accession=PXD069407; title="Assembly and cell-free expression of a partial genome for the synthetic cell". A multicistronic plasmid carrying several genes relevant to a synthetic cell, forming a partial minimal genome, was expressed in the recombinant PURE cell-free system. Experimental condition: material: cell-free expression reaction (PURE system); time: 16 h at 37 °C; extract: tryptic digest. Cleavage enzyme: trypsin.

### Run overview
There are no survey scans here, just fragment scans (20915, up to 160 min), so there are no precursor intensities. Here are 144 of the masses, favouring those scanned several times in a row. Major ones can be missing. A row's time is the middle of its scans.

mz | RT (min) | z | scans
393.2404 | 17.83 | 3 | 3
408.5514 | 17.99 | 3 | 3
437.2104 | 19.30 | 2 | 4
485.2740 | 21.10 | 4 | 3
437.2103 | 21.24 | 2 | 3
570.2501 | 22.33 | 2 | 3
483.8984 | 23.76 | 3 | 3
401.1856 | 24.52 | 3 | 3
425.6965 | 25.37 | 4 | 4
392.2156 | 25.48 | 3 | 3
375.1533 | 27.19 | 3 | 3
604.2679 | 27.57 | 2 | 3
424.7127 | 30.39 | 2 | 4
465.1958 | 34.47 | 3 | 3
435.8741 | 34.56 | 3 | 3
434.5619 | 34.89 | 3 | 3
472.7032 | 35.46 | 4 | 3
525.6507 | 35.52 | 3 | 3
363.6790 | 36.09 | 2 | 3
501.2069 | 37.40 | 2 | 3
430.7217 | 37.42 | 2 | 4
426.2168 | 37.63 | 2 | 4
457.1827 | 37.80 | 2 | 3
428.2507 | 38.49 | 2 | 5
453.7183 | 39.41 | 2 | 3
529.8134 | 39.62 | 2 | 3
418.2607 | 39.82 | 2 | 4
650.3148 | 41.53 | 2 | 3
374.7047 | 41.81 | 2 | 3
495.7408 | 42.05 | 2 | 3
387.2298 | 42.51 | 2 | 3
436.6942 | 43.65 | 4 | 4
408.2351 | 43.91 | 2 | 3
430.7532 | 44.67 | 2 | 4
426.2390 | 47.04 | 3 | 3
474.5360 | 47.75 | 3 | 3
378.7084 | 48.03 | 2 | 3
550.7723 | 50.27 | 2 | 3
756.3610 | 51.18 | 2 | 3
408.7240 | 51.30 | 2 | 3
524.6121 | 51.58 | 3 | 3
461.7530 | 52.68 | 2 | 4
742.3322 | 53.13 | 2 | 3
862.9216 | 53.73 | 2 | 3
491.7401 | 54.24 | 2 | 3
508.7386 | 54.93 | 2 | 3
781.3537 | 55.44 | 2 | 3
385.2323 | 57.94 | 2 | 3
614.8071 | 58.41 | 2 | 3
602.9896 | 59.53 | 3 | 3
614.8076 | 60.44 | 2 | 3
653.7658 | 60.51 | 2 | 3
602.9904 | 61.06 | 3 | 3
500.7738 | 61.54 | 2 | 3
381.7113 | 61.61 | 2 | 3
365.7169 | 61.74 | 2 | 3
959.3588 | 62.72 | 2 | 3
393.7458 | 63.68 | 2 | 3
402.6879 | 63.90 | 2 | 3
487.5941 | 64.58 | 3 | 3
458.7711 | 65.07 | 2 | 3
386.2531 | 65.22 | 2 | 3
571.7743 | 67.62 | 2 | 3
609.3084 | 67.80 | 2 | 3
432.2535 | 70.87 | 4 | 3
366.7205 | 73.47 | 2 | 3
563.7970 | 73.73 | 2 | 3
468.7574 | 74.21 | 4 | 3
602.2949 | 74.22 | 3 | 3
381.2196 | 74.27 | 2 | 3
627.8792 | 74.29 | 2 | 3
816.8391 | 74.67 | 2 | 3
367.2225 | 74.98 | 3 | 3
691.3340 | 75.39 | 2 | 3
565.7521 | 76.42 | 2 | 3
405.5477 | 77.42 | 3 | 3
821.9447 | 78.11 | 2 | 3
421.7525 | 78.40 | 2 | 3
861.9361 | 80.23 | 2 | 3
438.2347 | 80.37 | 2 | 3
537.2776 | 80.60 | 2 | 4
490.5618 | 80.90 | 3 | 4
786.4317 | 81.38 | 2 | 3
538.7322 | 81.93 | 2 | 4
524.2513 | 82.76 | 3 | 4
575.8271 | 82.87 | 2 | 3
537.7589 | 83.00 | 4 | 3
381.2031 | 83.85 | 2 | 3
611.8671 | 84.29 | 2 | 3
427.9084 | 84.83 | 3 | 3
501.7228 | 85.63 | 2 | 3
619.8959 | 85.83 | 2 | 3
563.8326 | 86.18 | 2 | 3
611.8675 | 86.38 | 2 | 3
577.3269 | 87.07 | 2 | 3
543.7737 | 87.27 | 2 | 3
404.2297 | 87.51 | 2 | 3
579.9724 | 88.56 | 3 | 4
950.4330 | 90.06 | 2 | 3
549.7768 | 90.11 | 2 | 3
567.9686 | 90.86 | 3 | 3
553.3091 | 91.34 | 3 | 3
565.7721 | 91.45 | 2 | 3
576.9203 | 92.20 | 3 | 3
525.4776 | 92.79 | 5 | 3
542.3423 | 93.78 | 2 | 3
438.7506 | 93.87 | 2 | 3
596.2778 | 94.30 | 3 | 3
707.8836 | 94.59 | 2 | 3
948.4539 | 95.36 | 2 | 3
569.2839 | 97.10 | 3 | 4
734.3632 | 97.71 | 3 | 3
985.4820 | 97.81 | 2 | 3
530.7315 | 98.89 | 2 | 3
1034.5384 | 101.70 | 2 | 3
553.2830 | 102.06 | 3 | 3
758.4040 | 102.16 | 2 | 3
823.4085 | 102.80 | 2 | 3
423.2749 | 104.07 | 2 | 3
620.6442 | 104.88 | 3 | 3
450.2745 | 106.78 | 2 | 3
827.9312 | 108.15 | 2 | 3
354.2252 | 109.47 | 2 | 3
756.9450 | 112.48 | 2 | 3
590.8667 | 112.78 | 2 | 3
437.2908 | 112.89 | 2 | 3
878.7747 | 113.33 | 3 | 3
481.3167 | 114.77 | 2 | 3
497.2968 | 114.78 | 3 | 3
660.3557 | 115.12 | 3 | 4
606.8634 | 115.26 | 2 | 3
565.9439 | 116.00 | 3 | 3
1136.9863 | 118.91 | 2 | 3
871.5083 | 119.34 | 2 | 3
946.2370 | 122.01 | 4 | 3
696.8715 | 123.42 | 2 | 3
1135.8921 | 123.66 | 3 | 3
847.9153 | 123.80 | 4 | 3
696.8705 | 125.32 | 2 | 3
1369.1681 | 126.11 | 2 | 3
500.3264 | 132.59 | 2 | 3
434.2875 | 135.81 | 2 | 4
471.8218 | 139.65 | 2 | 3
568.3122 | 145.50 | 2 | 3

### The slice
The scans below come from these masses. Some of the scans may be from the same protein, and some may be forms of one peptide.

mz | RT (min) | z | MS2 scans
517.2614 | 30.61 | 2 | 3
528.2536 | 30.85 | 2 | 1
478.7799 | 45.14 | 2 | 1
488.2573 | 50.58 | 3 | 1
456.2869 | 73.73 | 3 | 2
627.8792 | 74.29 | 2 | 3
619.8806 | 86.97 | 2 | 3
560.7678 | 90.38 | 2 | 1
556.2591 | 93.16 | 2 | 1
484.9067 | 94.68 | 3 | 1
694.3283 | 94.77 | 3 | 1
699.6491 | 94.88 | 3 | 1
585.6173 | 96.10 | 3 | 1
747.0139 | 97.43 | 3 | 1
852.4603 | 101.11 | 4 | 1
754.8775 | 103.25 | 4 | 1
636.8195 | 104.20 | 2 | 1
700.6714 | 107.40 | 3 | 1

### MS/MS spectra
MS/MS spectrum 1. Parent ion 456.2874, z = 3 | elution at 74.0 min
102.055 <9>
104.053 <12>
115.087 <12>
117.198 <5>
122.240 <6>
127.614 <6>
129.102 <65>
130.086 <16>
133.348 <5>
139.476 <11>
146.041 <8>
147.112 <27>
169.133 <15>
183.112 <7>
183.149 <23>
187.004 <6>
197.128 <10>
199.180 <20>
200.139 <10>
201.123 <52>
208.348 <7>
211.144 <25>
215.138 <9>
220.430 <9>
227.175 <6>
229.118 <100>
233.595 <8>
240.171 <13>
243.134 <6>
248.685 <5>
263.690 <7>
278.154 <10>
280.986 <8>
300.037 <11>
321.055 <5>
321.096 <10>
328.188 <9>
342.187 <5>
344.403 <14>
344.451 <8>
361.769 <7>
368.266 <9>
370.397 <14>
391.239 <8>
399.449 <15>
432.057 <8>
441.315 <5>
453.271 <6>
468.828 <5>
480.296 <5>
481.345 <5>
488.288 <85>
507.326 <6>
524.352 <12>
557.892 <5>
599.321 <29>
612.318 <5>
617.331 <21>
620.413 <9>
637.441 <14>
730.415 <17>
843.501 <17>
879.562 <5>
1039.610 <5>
Fragment assignments: 147.112: y1 +K | 278.154: y2 +M | 391.239: y3 +I | 488.288: y4 +P | 617.331: y5 +E | 730.415: y6 +L | 843.501: y7 +L | 1039.610: y9 +PV | 200.139: b2 +KA | 524.352: b5 +KPV | 637.441: b6 +L | 879.562: b8 +LE | 129.102: y1-H2O | 130.086: y1-NH3 | 599.321: y5-H2O | 183.112: b2-NH3 | 507.326: b5-NH3 | 620.413: b6-NH3 | 480.296: b9-NH3 2+ | 453.271: internal-LLEP | 102.055: imm. E | 104.053: imm. M
Shortlist:
1) KAKPVLLEPIMK (99%)
Protein: Elongation factor G (fusA, P0A6N0, Escherichia coli)

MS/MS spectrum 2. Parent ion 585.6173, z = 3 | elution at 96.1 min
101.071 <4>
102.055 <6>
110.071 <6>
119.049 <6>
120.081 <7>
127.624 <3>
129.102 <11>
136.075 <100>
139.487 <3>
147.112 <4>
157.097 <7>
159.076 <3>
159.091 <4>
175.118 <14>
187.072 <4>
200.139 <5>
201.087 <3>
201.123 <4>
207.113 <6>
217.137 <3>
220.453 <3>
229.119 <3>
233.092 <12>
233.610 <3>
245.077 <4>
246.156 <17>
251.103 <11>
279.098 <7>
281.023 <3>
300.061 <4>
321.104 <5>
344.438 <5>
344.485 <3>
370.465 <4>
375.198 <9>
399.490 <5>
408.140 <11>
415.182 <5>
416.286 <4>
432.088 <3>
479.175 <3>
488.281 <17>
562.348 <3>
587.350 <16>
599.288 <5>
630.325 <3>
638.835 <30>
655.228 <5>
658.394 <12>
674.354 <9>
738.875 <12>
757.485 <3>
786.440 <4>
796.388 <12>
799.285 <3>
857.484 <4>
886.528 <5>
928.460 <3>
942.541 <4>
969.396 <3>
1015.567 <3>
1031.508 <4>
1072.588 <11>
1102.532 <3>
Fragment assignments: none
Shortlist: no peptide assigned

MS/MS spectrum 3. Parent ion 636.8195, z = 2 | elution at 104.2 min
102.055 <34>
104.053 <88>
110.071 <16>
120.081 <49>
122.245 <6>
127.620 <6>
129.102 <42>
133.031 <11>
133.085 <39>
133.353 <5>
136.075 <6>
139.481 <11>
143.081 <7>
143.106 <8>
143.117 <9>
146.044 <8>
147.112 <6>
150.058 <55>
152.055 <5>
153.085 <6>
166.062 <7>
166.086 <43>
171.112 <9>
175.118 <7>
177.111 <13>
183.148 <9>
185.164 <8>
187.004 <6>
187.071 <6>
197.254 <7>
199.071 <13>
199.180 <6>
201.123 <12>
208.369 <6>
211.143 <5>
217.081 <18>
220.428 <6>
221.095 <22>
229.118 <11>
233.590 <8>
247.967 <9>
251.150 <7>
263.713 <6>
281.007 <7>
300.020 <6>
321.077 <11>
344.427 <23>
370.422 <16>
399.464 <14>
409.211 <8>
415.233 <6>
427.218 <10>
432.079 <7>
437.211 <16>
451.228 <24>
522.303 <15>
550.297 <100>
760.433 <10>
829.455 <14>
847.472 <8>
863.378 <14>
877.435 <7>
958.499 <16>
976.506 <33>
Fragment assignments: 166.086: y1 +F | 251.150: b2 +IH | 451.228: b4 +AE | 550.297: b5 +V | 760.433: b7 +PL | 847.472: b8 +S | 976.506: b9 +E | 829.455: b8-H2O | 415.233: b8-H2O 2+ | 958.499: b9-H2O | 522.303: a5 | 183.148: internal-PL-CO | 199.071: internal-SE-H2O | 201.123: internal-LS | 211.143: internal-PL | 217.081: internal-SE | 229.118: internal-EV | 427.218: internal-PLSE | 437.211: internal-HAEV | 102.055: imm. E | 104.053: imm. M | 110.071: imm. H | 120.081: imm. F
Shortlist:
1) IHAEVPLSEMF (99%)
Protein: Elongation factor G (fusA, P0A6N0, Escherichia coli)

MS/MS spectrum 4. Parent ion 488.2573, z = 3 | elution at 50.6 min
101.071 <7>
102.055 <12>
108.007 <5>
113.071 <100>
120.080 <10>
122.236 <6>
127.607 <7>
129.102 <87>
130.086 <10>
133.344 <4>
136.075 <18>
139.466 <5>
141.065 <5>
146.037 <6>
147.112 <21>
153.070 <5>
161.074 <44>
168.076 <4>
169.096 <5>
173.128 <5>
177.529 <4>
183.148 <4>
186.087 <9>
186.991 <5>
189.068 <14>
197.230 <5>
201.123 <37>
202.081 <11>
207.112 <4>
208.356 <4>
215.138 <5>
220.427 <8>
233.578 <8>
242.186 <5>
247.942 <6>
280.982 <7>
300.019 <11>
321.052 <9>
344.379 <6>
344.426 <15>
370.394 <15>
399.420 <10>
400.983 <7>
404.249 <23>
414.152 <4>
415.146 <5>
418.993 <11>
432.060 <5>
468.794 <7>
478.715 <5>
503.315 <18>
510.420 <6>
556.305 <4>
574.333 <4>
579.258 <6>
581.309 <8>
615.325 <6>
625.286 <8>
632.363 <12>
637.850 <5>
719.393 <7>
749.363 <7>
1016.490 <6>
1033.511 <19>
Fragment assignments: 147.112: y1 +K | 404.249: y4 +TGV | 503.315: y5 +V | 632.363: y6 +E | 719.393: y7 +S | 1033.511: y10 +GQE | 581.309: y11 2+ +K | 637.850: y12 2+ +L | 189.068: b2 +GM | 615.325: b6 | 129.102: y1-H2O | 130.086: y1-NH3 | 1016.490: y10-NH3 | 207.112: b4-NH3 2+ | 161.074: a2 | 101.071: imm. Q | 102.055: imm. E
Shortlist:
1) GMLKGQESEVTGVK (99%)
Protein: Elongation factor G (fusA, P0A6N0, Escherichia coli)

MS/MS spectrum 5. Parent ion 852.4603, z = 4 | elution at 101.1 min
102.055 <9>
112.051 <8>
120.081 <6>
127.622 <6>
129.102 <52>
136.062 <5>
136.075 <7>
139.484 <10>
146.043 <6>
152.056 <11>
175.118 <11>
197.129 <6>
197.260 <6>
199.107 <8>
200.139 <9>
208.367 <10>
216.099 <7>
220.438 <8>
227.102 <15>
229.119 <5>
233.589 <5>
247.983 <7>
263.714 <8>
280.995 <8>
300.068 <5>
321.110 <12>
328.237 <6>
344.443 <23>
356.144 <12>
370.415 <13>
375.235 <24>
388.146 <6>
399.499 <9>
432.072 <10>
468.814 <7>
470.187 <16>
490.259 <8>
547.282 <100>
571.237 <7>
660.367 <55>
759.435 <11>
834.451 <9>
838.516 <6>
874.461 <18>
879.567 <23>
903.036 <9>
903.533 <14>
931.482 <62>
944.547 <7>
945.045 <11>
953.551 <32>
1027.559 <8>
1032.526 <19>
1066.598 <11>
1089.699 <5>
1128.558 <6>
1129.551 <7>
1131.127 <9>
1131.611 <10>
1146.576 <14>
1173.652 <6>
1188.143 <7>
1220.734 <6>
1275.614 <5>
Fragment assignments: 175.118: y1 +R | 375.235: y3 +LS | 490.259: y4 +D | 547.282: y5 +G | 660.367: y6 +I | 759.435: y7 +V | 874.461: y8 +D | 931.482: y9 +G | 1032.526: y10 +T | 1146.576: y11 +N | 1275.614: y12 +E | 200.139: b2 +KA | 328.237: b3 +K | 879.567: b8 | 1089.699: b10 +PI | 1220.734: b11 +M | 838.516: b15 2+ | 903.036: b16 2+ +E | 953.551: b17 2+ +T | 1066.598: b19 2+ +PE | 1131.127: b20 2+ +E | 1188.143: b21 2+ +N | 1128.558: y11-H2O | 1129.551: y11-NH3 | 944.547: b17-H2O 2+ | 945.045: b17-NH3 2+ | 197.129: internal-PV | 199.107: internal-TP | 216.099: internal-NT | 227.102: internal-EP | 229.119: internal-VE | 356.144: internal-PEE | 388.146: internal-NTGD | 470.187: internal-PEEN | 571.237: internal-PEENT | 102.055: imm. E | 903.533: b16 2+ M+1
Shortlist:
1) KAKPVLLEPIMKVEVETPEENTGDVIGDLSR (99%)
Protein: Elongation factor G (fusA, P0A6N0, Escherichia coli)

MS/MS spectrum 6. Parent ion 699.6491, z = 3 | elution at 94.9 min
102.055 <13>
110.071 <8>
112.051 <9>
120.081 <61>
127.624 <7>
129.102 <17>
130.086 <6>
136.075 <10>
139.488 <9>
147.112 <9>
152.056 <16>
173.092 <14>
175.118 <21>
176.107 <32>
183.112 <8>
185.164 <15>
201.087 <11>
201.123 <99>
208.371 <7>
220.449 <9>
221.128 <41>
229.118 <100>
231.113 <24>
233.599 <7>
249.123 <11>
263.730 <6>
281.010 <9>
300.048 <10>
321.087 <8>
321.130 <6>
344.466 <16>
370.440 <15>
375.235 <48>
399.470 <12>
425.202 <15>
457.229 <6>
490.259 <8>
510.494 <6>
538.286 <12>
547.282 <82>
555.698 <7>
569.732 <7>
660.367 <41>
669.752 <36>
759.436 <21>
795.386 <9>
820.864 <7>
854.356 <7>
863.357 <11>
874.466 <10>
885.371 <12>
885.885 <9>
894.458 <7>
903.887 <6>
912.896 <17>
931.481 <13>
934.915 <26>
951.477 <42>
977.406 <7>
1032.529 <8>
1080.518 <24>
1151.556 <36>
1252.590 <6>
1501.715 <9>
Relative to scan 5, this peptide measures about 1309.89 Da lighter. Recurring here: that scan's y3, y4, y5, y6, y7, y8, y9 and y10.
Fragment assignments: 175.118: y1 +R | 375.235: y3 +LS | 490.259: y4 +D | 547.282: y5 +G | 660.367: y6 +I | 759.436: y7 +V | 874.466: y8 +D | 931.481: y9 +G | 1032.529: y10 +T | 820.864: y15 2+ | 885.371: y16 2+ +E | 934.915: y17 2+ +V | 229.118: b2 +VE | 457.229: b4 +VE | 201.123: a2 | 102.055: imm. E
Shortlist:
1) VEVETPEENTGDVIGDLSR with a calcium ion in place of two protons (+37.947 Da) (unlocalised) (90%)
Protein: Elongation factor G (fusA, P0A6N0, Escherichia coli)

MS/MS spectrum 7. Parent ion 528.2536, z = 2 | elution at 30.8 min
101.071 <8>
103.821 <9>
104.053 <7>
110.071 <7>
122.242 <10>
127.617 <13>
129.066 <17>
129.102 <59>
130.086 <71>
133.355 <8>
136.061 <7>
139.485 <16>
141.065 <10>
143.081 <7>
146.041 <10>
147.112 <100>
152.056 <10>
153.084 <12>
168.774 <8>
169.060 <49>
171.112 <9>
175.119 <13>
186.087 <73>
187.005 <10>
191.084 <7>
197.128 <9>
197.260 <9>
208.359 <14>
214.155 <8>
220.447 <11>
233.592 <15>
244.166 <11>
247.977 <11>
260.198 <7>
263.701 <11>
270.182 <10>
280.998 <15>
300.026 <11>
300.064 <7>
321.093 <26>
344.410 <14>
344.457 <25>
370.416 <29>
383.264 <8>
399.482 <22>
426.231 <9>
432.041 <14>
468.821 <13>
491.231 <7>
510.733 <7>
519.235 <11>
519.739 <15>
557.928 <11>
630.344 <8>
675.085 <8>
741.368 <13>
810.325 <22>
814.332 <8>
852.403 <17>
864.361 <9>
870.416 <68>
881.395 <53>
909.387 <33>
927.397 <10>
Fragment assignments: 147.112: y1 +K | 741.368: y7 | 870.416: y8 +E | 186.087: b2 +GQ | 810.325: b8 | 909.387: b9 +V | 129.102: y1-H2O | 130.086: y1-NH3 | 852.403: y8-H2O | 491.231: y9-NH3 2+ | 169.060: b2-NH3 | 881.395: a9 | 519.739: precursor-NH3 2+ | 101.071: imm. Q
Shortlist:
1) GQESEVTGVK with a sodium ion in place of a proton (+21.982 Da); the site is not settled (40%)
Protein: Elongation factor G (fusA, P0A6N0, Escherichia coli), if the peptide is right

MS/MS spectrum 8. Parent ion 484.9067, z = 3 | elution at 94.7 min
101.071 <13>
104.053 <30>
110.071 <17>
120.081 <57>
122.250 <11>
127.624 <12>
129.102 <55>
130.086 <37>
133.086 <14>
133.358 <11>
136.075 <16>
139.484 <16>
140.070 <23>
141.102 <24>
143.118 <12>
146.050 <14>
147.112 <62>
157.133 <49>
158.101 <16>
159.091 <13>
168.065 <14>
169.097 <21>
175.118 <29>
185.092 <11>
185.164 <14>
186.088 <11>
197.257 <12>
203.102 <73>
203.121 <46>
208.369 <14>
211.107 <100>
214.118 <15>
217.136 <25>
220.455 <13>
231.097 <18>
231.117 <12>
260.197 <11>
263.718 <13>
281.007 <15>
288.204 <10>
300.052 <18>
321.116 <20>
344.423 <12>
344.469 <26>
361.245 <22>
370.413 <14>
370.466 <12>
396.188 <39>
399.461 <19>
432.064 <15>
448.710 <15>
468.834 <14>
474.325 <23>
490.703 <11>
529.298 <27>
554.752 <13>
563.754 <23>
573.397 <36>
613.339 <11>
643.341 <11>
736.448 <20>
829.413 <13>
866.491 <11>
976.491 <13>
Fragment assignments: 147.112: y1 +K | 529.298: y5 | 563.754: y10 2+ | 214.118: b3 +GGV | 129.102: y1-H2O | 130.086: y1-NH3 | 554.752: y10-H2O 2+ | 136.075: imm. Y
Shortlist:
1) GGVIPGEYIPAVDK, carrying a calcium ion in place of two protons (+37.947 Da) at an undetermined site (40%)
Protein: Elongation factor G (fusA, P0A6N0, Escherichia coli), if the peptide is right

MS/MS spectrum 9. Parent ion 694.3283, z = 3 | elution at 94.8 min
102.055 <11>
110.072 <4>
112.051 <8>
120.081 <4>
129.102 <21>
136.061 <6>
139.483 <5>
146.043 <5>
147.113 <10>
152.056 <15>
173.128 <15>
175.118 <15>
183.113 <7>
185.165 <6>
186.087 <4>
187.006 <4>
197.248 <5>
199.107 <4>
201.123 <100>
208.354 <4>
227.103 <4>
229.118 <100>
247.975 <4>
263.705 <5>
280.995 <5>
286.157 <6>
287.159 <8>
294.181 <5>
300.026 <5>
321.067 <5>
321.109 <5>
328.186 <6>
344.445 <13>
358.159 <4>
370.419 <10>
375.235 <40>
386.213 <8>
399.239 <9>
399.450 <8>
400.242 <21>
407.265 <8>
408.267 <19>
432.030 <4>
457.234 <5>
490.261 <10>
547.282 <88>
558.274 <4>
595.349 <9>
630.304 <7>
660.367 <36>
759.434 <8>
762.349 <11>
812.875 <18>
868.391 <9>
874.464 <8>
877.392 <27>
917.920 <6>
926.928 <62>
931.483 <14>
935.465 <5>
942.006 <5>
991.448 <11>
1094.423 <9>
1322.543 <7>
Relative to scan 6, the neutral mass is about 15.96 Da lighter. Shared peaks include scan 6's y1, y3, y4, y5, y6, y7, y8 and y9. Shifted by that mass, divided by the ion's charge: that scan's y15 2+ to 812.875, y16 2+ to 877.392, y17 2+ to 926.928.
Fragment assignments: 175.118: y1 +R | 375.235: y3 +LS | 490.261: y4 +D | 547.282: y5 +G | 660.367: y6 +I | 759.434: y7 +V | 874.464: y8 +D | 931.483: y9 +G | 762.349: y14 2+ | 812.875: y15 2+ +T | 877.392: y16 2+ +E | 926.928: y17 2+ +V | 991.448: y18 2+ +E | 229.118: b2 +VE | 328.186: b3 +V | 558.274: b5 +ET | 1322.543: b12 | 868.391: y16-H2O 2+ | 917.920: y17-H2O 2+ | 201.123: a2 | 199.107: internal-TP | 227.103: internal-PE | 358.159: internal-EVE | 102.055: imm. E
Shortlist:
1) VEVETPEENTGDVIGDLSR and a sodium ion in place of a proton (+21.982 Da), position not fixed by the fragments (90%)
Protein: Elongation factor G (fusA, P0A6N0, Escherichia coli)

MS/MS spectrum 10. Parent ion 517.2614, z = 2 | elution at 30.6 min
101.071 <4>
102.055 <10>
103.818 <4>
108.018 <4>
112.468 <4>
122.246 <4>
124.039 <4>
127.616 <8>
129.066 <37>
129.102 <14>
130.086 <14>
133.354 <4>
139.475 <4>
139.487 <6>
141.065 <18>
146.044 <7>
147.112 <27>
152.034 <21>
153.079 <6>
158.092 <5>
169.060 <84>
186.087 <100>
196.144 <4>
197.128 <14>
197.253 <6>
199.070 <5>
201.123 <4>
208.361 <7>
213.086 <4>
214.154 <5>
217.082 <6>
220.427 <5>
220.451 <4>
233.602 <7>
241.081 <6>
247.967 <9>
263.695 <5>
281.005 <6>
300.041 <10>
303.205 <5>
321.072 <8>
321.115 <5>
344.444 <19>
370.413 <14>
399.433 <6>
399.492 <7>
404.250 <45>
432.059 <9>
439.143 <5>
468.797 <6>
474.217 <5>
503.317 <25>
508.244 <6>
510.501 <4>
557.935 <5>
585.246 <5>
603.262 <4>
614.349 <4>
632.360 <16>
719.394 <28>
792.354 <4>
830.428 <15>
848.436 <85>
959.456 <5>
Compared with scan 4, the neutral mass is about 429.24 Da lighter. The peaks in common include that scan's y1, y4, y5, y6 and y7. Moved by the same mass: scan 4's b6 to 186.087 (b2 here).
Fragment assignments: 147.112: y1 +K | 303.205: y3 +GV | 404.250: y4 +T | 503.317: y5 +V | 632.360: y6 +E | 719.394: y7 +S | 848.436: y8 +E | 186.087: b2 +GQ | 129.102: y1-H2O | 130.086: y1-NH3 | 614.349: y6-H2O | 830.428: y8-H2O | 959.456: y9-NH3 | 169.060: b2-NH3 | 158.092: a2 | 199.070: internal-ES-H2O | 201.123: internal-VT | 217.082: internal-ES | 101.071: imm. Q | 102.055: imm. E
Shortlist:
1) GQESEVTGVK (99%)
Protein: Elongation factor G (fusA, P0A6N0, Escherichia coli)

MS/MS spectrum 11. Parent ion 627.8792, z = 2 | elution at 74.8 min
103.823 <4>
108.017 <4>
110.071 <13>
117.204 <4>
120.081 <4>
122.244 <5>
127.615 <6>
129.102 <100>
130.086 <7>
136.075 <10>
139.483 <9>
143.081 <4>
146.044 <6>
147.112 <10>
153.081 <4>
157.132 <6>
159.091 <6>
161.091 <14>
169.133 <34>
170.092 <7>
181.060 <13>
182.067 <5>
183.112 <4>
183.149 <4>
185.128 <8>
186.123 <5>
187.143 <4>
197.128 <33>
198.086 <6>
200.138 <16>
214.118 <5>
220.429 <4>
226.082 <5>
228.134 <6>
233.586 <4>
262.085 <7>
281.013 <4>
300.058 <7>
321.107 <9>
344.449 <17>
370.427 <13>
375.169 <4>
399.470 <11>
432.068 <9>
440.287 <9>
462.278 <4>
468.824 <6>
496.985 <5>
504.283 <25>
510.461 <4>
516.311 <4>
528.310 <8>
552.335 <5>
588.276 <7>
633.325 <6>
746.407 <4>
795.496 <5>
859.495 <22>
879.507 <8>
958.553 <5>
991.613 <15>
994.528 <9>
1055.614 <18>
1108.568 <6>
Fragment assignments: 147.112: y1 +K | 504.283: y4 +PIM[Oxidation] | 633.325: y5 +E | 746.407: y6 +L | 859.495: y7 +L | 958.553: y8 +V | 1055.614: y9 +P | 528.310: y9 2+ | 200.138: b2 +AK | 129.102: y1-H2O | 130.086: y1-NH3 | 440.287: y4-CH4SO | 795.496: y7-CH4SO | 991.613: y9-CH4SO | 183.112: b2-NH3
Shortlist:
1) AKPVLLEPIM[Oxidation]K (99%)
Protein: Elongation factor G (fusA, P0A6N0, Escherichia coli)

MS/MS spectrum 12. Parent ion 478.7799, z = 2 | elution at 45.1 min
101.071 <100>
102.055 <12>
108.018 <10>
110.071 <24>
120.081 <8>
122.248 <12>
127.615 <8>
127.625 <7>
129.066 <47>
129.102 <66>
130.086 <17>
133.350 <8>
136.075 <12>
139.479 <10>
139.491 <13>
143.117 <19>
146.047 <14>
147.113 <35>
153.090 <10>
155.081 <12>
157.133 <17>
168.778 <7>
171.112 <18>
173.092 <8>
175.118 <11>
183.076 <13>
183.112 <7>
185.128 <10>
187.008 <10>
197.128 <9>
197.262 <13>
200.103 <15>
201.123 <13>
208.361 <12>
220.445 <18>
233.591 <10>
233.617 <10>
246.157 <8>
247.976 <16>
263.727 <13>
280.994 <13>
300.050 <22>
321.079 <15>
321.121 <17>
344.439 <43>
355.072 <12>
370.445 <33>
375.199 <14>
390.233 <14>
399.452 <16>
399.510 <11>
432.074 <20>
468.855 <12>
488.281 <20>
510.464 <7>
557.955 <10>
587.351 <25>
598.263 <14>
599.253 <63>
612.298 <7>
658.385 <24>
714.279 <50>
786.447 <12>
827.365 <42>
Fragment assignments: 175.118: y1 +R | 246.157: y2 +A | 375.199: y3 +E | 488.281: y4 +I | 587.351: y5 +V | 658.385: y6 +A | 786.447: y7 +Q | 171.112: b2 +VA | 143.117: a2 | 101.071: imm. Q | 102.055: imm. E
Shortlist:
1) VAQAVIEAR (90%)
Protein: Elongation factor G (fusA, P0A6N0, Escherichia coli)

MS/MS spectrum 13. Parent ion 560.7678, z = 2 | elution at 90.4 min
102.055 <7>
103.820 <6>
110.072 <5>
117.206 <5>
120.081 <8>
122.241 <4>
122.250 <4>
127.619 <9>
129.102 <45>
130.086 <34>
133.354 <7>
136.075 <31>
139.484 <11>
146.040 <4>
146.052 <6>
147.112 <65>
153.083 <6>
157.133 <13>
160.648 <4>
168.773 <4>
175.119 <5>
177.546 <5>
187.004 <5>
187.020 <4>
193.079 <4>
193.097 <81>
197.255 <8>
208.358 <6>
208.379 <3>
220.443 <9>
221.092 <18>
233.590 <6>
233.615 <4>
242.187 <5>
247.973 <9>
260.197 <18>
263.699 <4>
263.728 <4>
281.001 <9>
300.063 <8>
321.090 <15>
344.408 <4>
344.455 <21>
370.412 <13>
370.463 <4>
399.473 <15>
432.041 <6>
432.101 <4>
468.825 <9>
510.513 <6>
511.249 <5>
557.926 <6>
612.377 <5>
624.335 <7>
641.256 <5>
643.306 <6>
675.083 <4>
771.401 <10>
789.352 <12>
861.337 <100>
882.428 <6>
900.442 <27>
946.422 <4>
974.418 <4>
Fragment assignments: 147.112: y1 +K | 260.197: y2 +I | 511.249: y4 +ND[Cation:Na] | 624.335: y5 +I | 771.401: y6 +F | 900.442: y7 +E | 221.092: b2 +GY | 861.337: b7 | 974.418: b8 +I | 129.102: y1-H2O | 130.086: y1-NH3 | 242.187: y2-H2O | 882.428: y7-H2O | 193.097: a2 | 946.422: a8 | 102.055: imm. E | 120.081: imm. F | 136.075: imm. Y
Shortlist:
1) GYEFINDIK plus a sodium ion in place of a proton (+21.982 Da), site not determined (90%)
Protein: Elongation factor G (fusA, P0A6N0, Escherichia coli)

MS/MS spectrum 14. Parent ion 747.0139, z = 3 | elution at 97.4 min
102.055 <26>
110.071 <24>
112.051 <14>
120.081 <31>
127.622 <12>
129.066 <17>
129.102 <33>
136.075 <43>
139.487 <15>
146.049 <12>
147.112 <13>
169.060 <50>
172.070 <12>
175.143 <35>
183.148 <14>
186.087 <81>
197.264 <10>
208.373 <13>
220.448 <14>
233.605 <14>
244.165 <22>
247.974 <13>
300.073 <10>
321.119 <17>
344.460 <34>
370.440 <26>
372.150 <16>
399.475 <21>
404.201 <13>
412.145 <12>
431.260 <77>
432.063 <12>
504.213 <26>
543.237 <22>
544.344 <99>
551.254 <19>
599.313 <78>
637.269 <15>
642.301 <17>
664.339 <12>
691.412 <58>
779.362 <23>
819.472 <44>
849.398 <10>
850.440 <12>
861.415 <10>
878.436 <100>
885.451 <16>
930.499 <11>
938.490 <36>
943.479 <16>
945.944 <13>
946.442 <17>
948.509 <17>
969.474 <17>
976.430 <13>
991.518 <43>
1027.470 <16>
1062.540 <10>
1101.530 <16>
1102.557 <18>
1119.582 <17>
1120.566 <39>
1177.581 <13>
Fragment assignments: 147.112: y1 +K | 244.165: y2 +P | 599.313: y6 | 938.490: y9 +PLE | 945.944: y17 2+ | 1027.470: y18 2+ +Y | 186.087: b2 +GQ | 543.237: b5 +YGH | 642.301: b6 +V | 504.213: b9 2+ +VID[Cation:K] | 129.102: y1-H2O | 169.060: b2-NH3 | 102.055: imm. E | 110.071: imm. H | 136.075: imm. Y | 946.442: y17 2+ M+1
Shortlist:
1) GQYGHVVIDMYPLEPGSNPK + a potassium ion in place of a proton (+37.956 Da) (site open) (40%)
Protein: Elongation factor G (fusA, P0A6N0, Escherichia coli), if the peptide is right

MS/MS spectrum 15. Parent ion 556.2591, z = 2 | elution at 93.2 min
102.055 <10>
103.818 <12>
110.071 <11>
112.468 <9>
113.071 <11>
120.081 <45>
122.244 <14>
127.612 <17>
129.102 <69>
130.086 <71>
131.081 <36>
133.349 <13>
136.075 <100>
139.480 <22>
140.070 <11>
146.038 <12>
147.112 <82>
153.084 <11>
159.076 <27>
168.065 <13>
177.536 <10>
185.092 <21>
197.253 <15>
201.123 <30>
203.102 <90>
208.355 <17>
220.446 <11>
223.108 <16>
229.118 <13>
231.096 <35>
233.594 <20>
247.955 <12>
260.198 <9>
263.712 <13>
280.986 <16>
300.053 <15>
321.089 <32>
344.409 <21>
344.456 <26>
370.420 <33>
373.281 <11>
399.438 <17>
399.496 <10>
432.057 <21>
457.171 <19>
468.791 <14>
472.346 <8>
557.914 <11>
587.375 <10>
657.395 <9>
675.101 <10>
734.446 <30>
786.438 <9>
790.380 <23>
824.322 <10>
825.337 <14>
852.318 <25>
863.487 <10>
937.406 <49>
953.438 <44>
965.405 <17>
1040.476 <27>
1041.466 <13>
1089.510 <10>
Fragment assignments: 147.112: y1 +K | 260.198: y2 +L | 790.380: y6 | 953.438: y7 +Y | 1040.476: y8 +S | 159.076: b2 +AS | 852.318: b7 | 965.405: b8 +L | 129.102: y1-H2O | 130.086: y1-NH3 | 131.081: a2 | 824.322: a7 | 937.406: a8 | 120.081: imm. F | 136.075: imm. Y
Shortlist:
1) ASYTMEFLK + a sodium ion in place of a proton (+21.982 Da) (site open) (90%)
Protein: Elongation factor G (fusA, P0A6N0, Escherichia coli)

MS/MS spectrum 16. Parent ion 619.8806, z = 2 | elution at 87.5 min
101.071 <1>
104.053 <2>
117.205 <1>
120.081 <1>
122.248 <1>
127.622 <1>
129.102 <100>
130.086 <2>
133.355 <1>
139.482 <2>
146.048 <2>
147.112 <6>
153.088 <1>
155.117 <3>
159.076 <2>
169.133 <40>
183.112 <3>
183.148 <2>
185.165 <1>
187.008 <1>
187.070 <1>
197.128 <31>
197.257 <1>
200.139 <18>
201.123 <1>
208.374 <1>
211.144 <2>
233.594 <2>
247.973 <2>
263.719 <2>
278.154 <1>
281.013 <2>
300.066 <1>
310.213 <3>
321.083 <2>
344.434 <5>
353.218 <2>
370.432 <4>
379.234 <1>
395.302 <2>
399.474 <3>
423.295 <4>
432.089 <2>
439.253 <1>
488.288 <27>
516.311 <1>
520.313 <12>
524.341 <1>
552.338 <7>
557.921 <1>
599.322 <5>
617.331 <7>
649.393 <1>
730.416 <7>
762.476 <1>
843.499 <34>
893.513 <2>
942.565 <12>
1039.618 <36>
Against scan 11, the neutral mass is about 16.00 Da lighter. Recurring here: scan 11's b2 and y1. Moved by the same mass: that scan's y4 to 488.288, y5 to 617.331, y6 to 730.416, y7 to 843.499, y8 to 942.565.
Fragment assignments: 147.112: y1 +K | 278.154: y2 +M | 488.288: y4 +PI | 617.331: y5 +E | 730.416: y6 +L | 843.499: y7 +L | 942.565: y8 +V | 1039.618: y9 +P | 520.313: y9 2+ | 200.139: b2 +AK | 129.102: y1-H2O | 130.086: y1-NH3 | 599.322: y5-H2O | 183.112: b2-NH3 | 379.234: b4-NH3 | 169.133: internal-PV-CO | 183.148: internal-PI-CO | 197.128: internal-PV | 211.144: internal-PI | 310.213: internal-PVL | 423.295: internal-PVLL | 552.338: internal-PVLLE | 649.393: internal-PVLLEP | 104.053: imm. M
Shortlist:
1) AKPVLLEPIMK (99%)
Protein: Elongation factor G (fusA, P0A6N0, Escherichia coli)

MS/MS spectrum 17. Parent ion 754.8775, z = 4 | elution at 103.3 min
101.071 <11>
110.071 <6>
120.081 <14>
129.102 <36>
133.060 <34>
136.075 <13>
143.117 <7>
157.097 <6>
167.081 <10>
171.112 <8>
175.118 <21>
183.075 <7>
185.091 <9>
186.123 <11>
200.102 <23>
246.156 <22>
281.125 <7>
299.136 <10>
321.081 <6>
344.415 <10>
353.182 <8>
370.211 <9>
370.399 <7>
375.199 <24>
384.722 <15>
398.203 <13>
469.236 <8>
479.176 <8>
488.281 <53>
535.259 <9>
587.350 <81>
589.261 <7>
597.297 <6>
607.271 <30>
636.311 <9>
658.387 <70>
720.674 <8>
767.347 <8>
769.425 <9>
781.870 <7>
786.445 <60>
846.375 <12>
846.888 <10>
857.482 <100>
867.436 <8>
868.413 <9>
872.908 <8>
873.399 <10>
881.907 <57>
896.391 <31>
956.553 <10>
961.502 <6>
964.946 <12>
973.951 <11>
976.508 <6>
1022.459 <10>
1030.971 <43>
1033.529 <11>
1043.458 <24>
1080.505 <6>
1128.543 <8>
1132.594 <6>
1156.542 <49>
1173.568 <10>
Against scan 12, this peptide measures about 2059.94 Da heavier. The peaks in common include that scan's y1, y2, y3, y4, y5, y6 and y7.
Fragment assignments: 175.118: y1 +R | 246.156: y2 +A | 375.199: y3 +E | 488.281: y4 +I | 587.350: y5 +V | 658.387: y6 +A | 786.445: y7 +Q | 857.482: y8 +A | 956.553: y9 +V | 535.259: b5 | 636.311: b6 +T | 767.347: b7 +M | 896.391: b8 +E | 1043.458: b9 +F | 1156.542: b10 +L | 781.870: b13 2+ +KYD | 881.907: b15 2+ +EA | 973.951: b17 2+ +PS | 1030.971: b18 2+ +N | 1080.505: b19 2+ +V | 720.674: b19 3+ | 769.425: y7-NH3 | 384.722: y7-H2O 2+ | 872.908: b15-H2O 2+ | 873.399: b15-NH3 2+ | 964.946: b17-H2O 2+ | 1022.459: b18-NH3 2+ | 1128.543: a10 | 143.117: internal-VA-CO | 157.097: internal-PS-CO | 167.081: internal-PS-H2O | 171.112: internal-VA | 185.091: internal-PS | 200.102: internal-AQ | 281.125: internal-PSN-H2O | 299.136: internal-PSN | 398.203: internal-PSNV | 469.236: internal-PSNVA | 479.176: internal-YDEA | 597.297: internal-PSNVAQ | 101.071: imm. Q | 120.081: imm. F | 136.075: imm. Y
Shortlist:
1) GRASYTMEFLKYDEAPSNVAQAVIEAR (99%)
Protein: Elongation factor G (fusA, P0A6N0, Escherichia coli)

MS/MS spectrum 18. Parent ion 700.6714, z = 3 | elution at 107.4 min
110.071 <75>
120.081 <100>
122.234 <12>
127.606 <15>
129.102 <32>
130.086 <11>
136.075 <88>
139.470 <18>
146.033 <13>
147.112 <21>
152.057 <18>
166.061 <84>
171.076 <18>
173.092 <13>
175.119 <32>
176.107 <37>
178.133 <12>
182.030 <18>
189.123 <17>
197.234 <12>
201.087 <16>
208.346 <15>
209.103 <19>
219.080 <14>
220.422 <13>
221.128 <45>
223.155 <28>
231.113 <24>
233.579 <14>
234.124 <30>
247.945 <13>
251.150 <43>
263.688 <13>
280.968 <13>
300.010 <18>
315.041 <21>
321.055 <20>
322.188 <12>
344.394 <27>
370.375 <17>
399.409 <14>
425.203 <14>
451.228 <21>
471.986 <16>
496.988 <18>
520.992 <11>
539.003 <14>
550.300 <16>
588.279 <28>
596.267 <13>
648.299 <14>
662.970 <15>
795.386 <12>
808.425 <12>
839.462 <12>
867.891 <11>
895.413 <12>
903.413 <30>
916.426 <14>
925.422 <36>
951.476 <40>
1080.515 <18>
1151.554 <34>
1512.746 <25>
Fragment assignments: 175.119: y1 +R | 808.425: y7 | 925.422: y16 2+ | 251.150: b2 +IH | 322.188: b3 +A | 451.228: b4 +E | 550.300: b5 +V | 916.426: y16-H2O 2+ | 223.155: a2 | 110.071: imm. H | 120.081: imm. F | 136.075: imm. Y
Shortlist:
1) IHAEVPLSEMFGYATQLR + a potassium ion in place of a proton (+37.956 Da) (site open) (40%)
Protein: Elongation factor G (fusA, P0A6N0, Escherichia coli), if the peptide is right

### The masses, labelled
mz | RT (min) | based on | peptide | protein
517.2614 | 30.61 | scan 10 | GQESEVTGVK | fusA
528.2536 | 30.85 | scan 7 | GQESEVTGVK + a sodium ion in place of a proton (+21.982 Da) (site open) (only a guess) | fusA, if the peptide is right
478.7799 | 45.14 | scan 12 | VAQAVIEAR | fusA
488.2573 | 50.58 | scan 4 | GMLKGQESEVTGVK | fusA
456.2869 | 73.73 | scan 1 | KAKPVLLEPIMK | fusA
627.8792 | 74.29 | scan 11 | AKPVLLEPIM[Oxidation]K | fusA
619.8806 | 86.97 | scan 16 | AKPVLLEPIMK | fusA
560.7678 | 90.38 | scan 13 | GYEFINDIK plus a sodium ion in place of a proton (+21.982 Da), site not determined | fusA
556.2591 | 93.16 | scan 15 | ASYTMEFLK with a sodium ion in place of a proton (+21.982 Da) (unlocalised) | fusA
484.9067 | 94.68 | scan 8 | GGVIPGEYIPAVDK with a calcium ion in place of two protons (+37.947 Da); the site is not settled (only a guess) | fusA, if the peptide is right
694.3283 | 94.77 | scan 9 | VEVETPEENTGDVIGDLSR with a sodium ion in place of a proton (+21.982 Da); the site is not settled | fusA
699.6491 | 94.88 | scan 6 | VEVETPEENTGDVIGDLSR with a calcium ion in place of two protons (+37.947 Da); the site is not settled | fusA
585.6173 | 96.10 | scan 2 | unknown | -
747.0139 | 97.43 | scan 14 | GQYGHVVIDMYPLEPGSNPK + a potassium ion in place of a proton (+37.956 Da) (site open) (only a guess) | fusA, if the peptide is right
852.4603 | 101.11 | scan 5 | KAKPVLLEPIMKVEVETPEENTGDVIGDLSR | fusA
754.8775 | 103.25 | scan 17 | GRASYTMEFLKYDEAPSNVAQAVIEAR | fusA
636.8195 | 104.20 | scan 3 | IHAEVPLSEMF | fusA
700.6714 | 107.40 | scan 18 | IHAEVPLSEMFGYATQLR + a potassium ion in place of a proton (+37.956 Da) (site open) (only a guess) | fusA, if the peptide is right

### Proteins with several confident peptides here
- Scans 1, 3, 4, 5, 6, 9, 10, 11, 12, 13, 15, 16 and 17: 11 peptides of Elongation factor G (fusA, P0A6N0, Escherichia coli). These scans cover residues 533-541, 607-637, 640-664 and 676-702 of its 704 residues. Scans 7, 8, 14 and 18 may belong here too.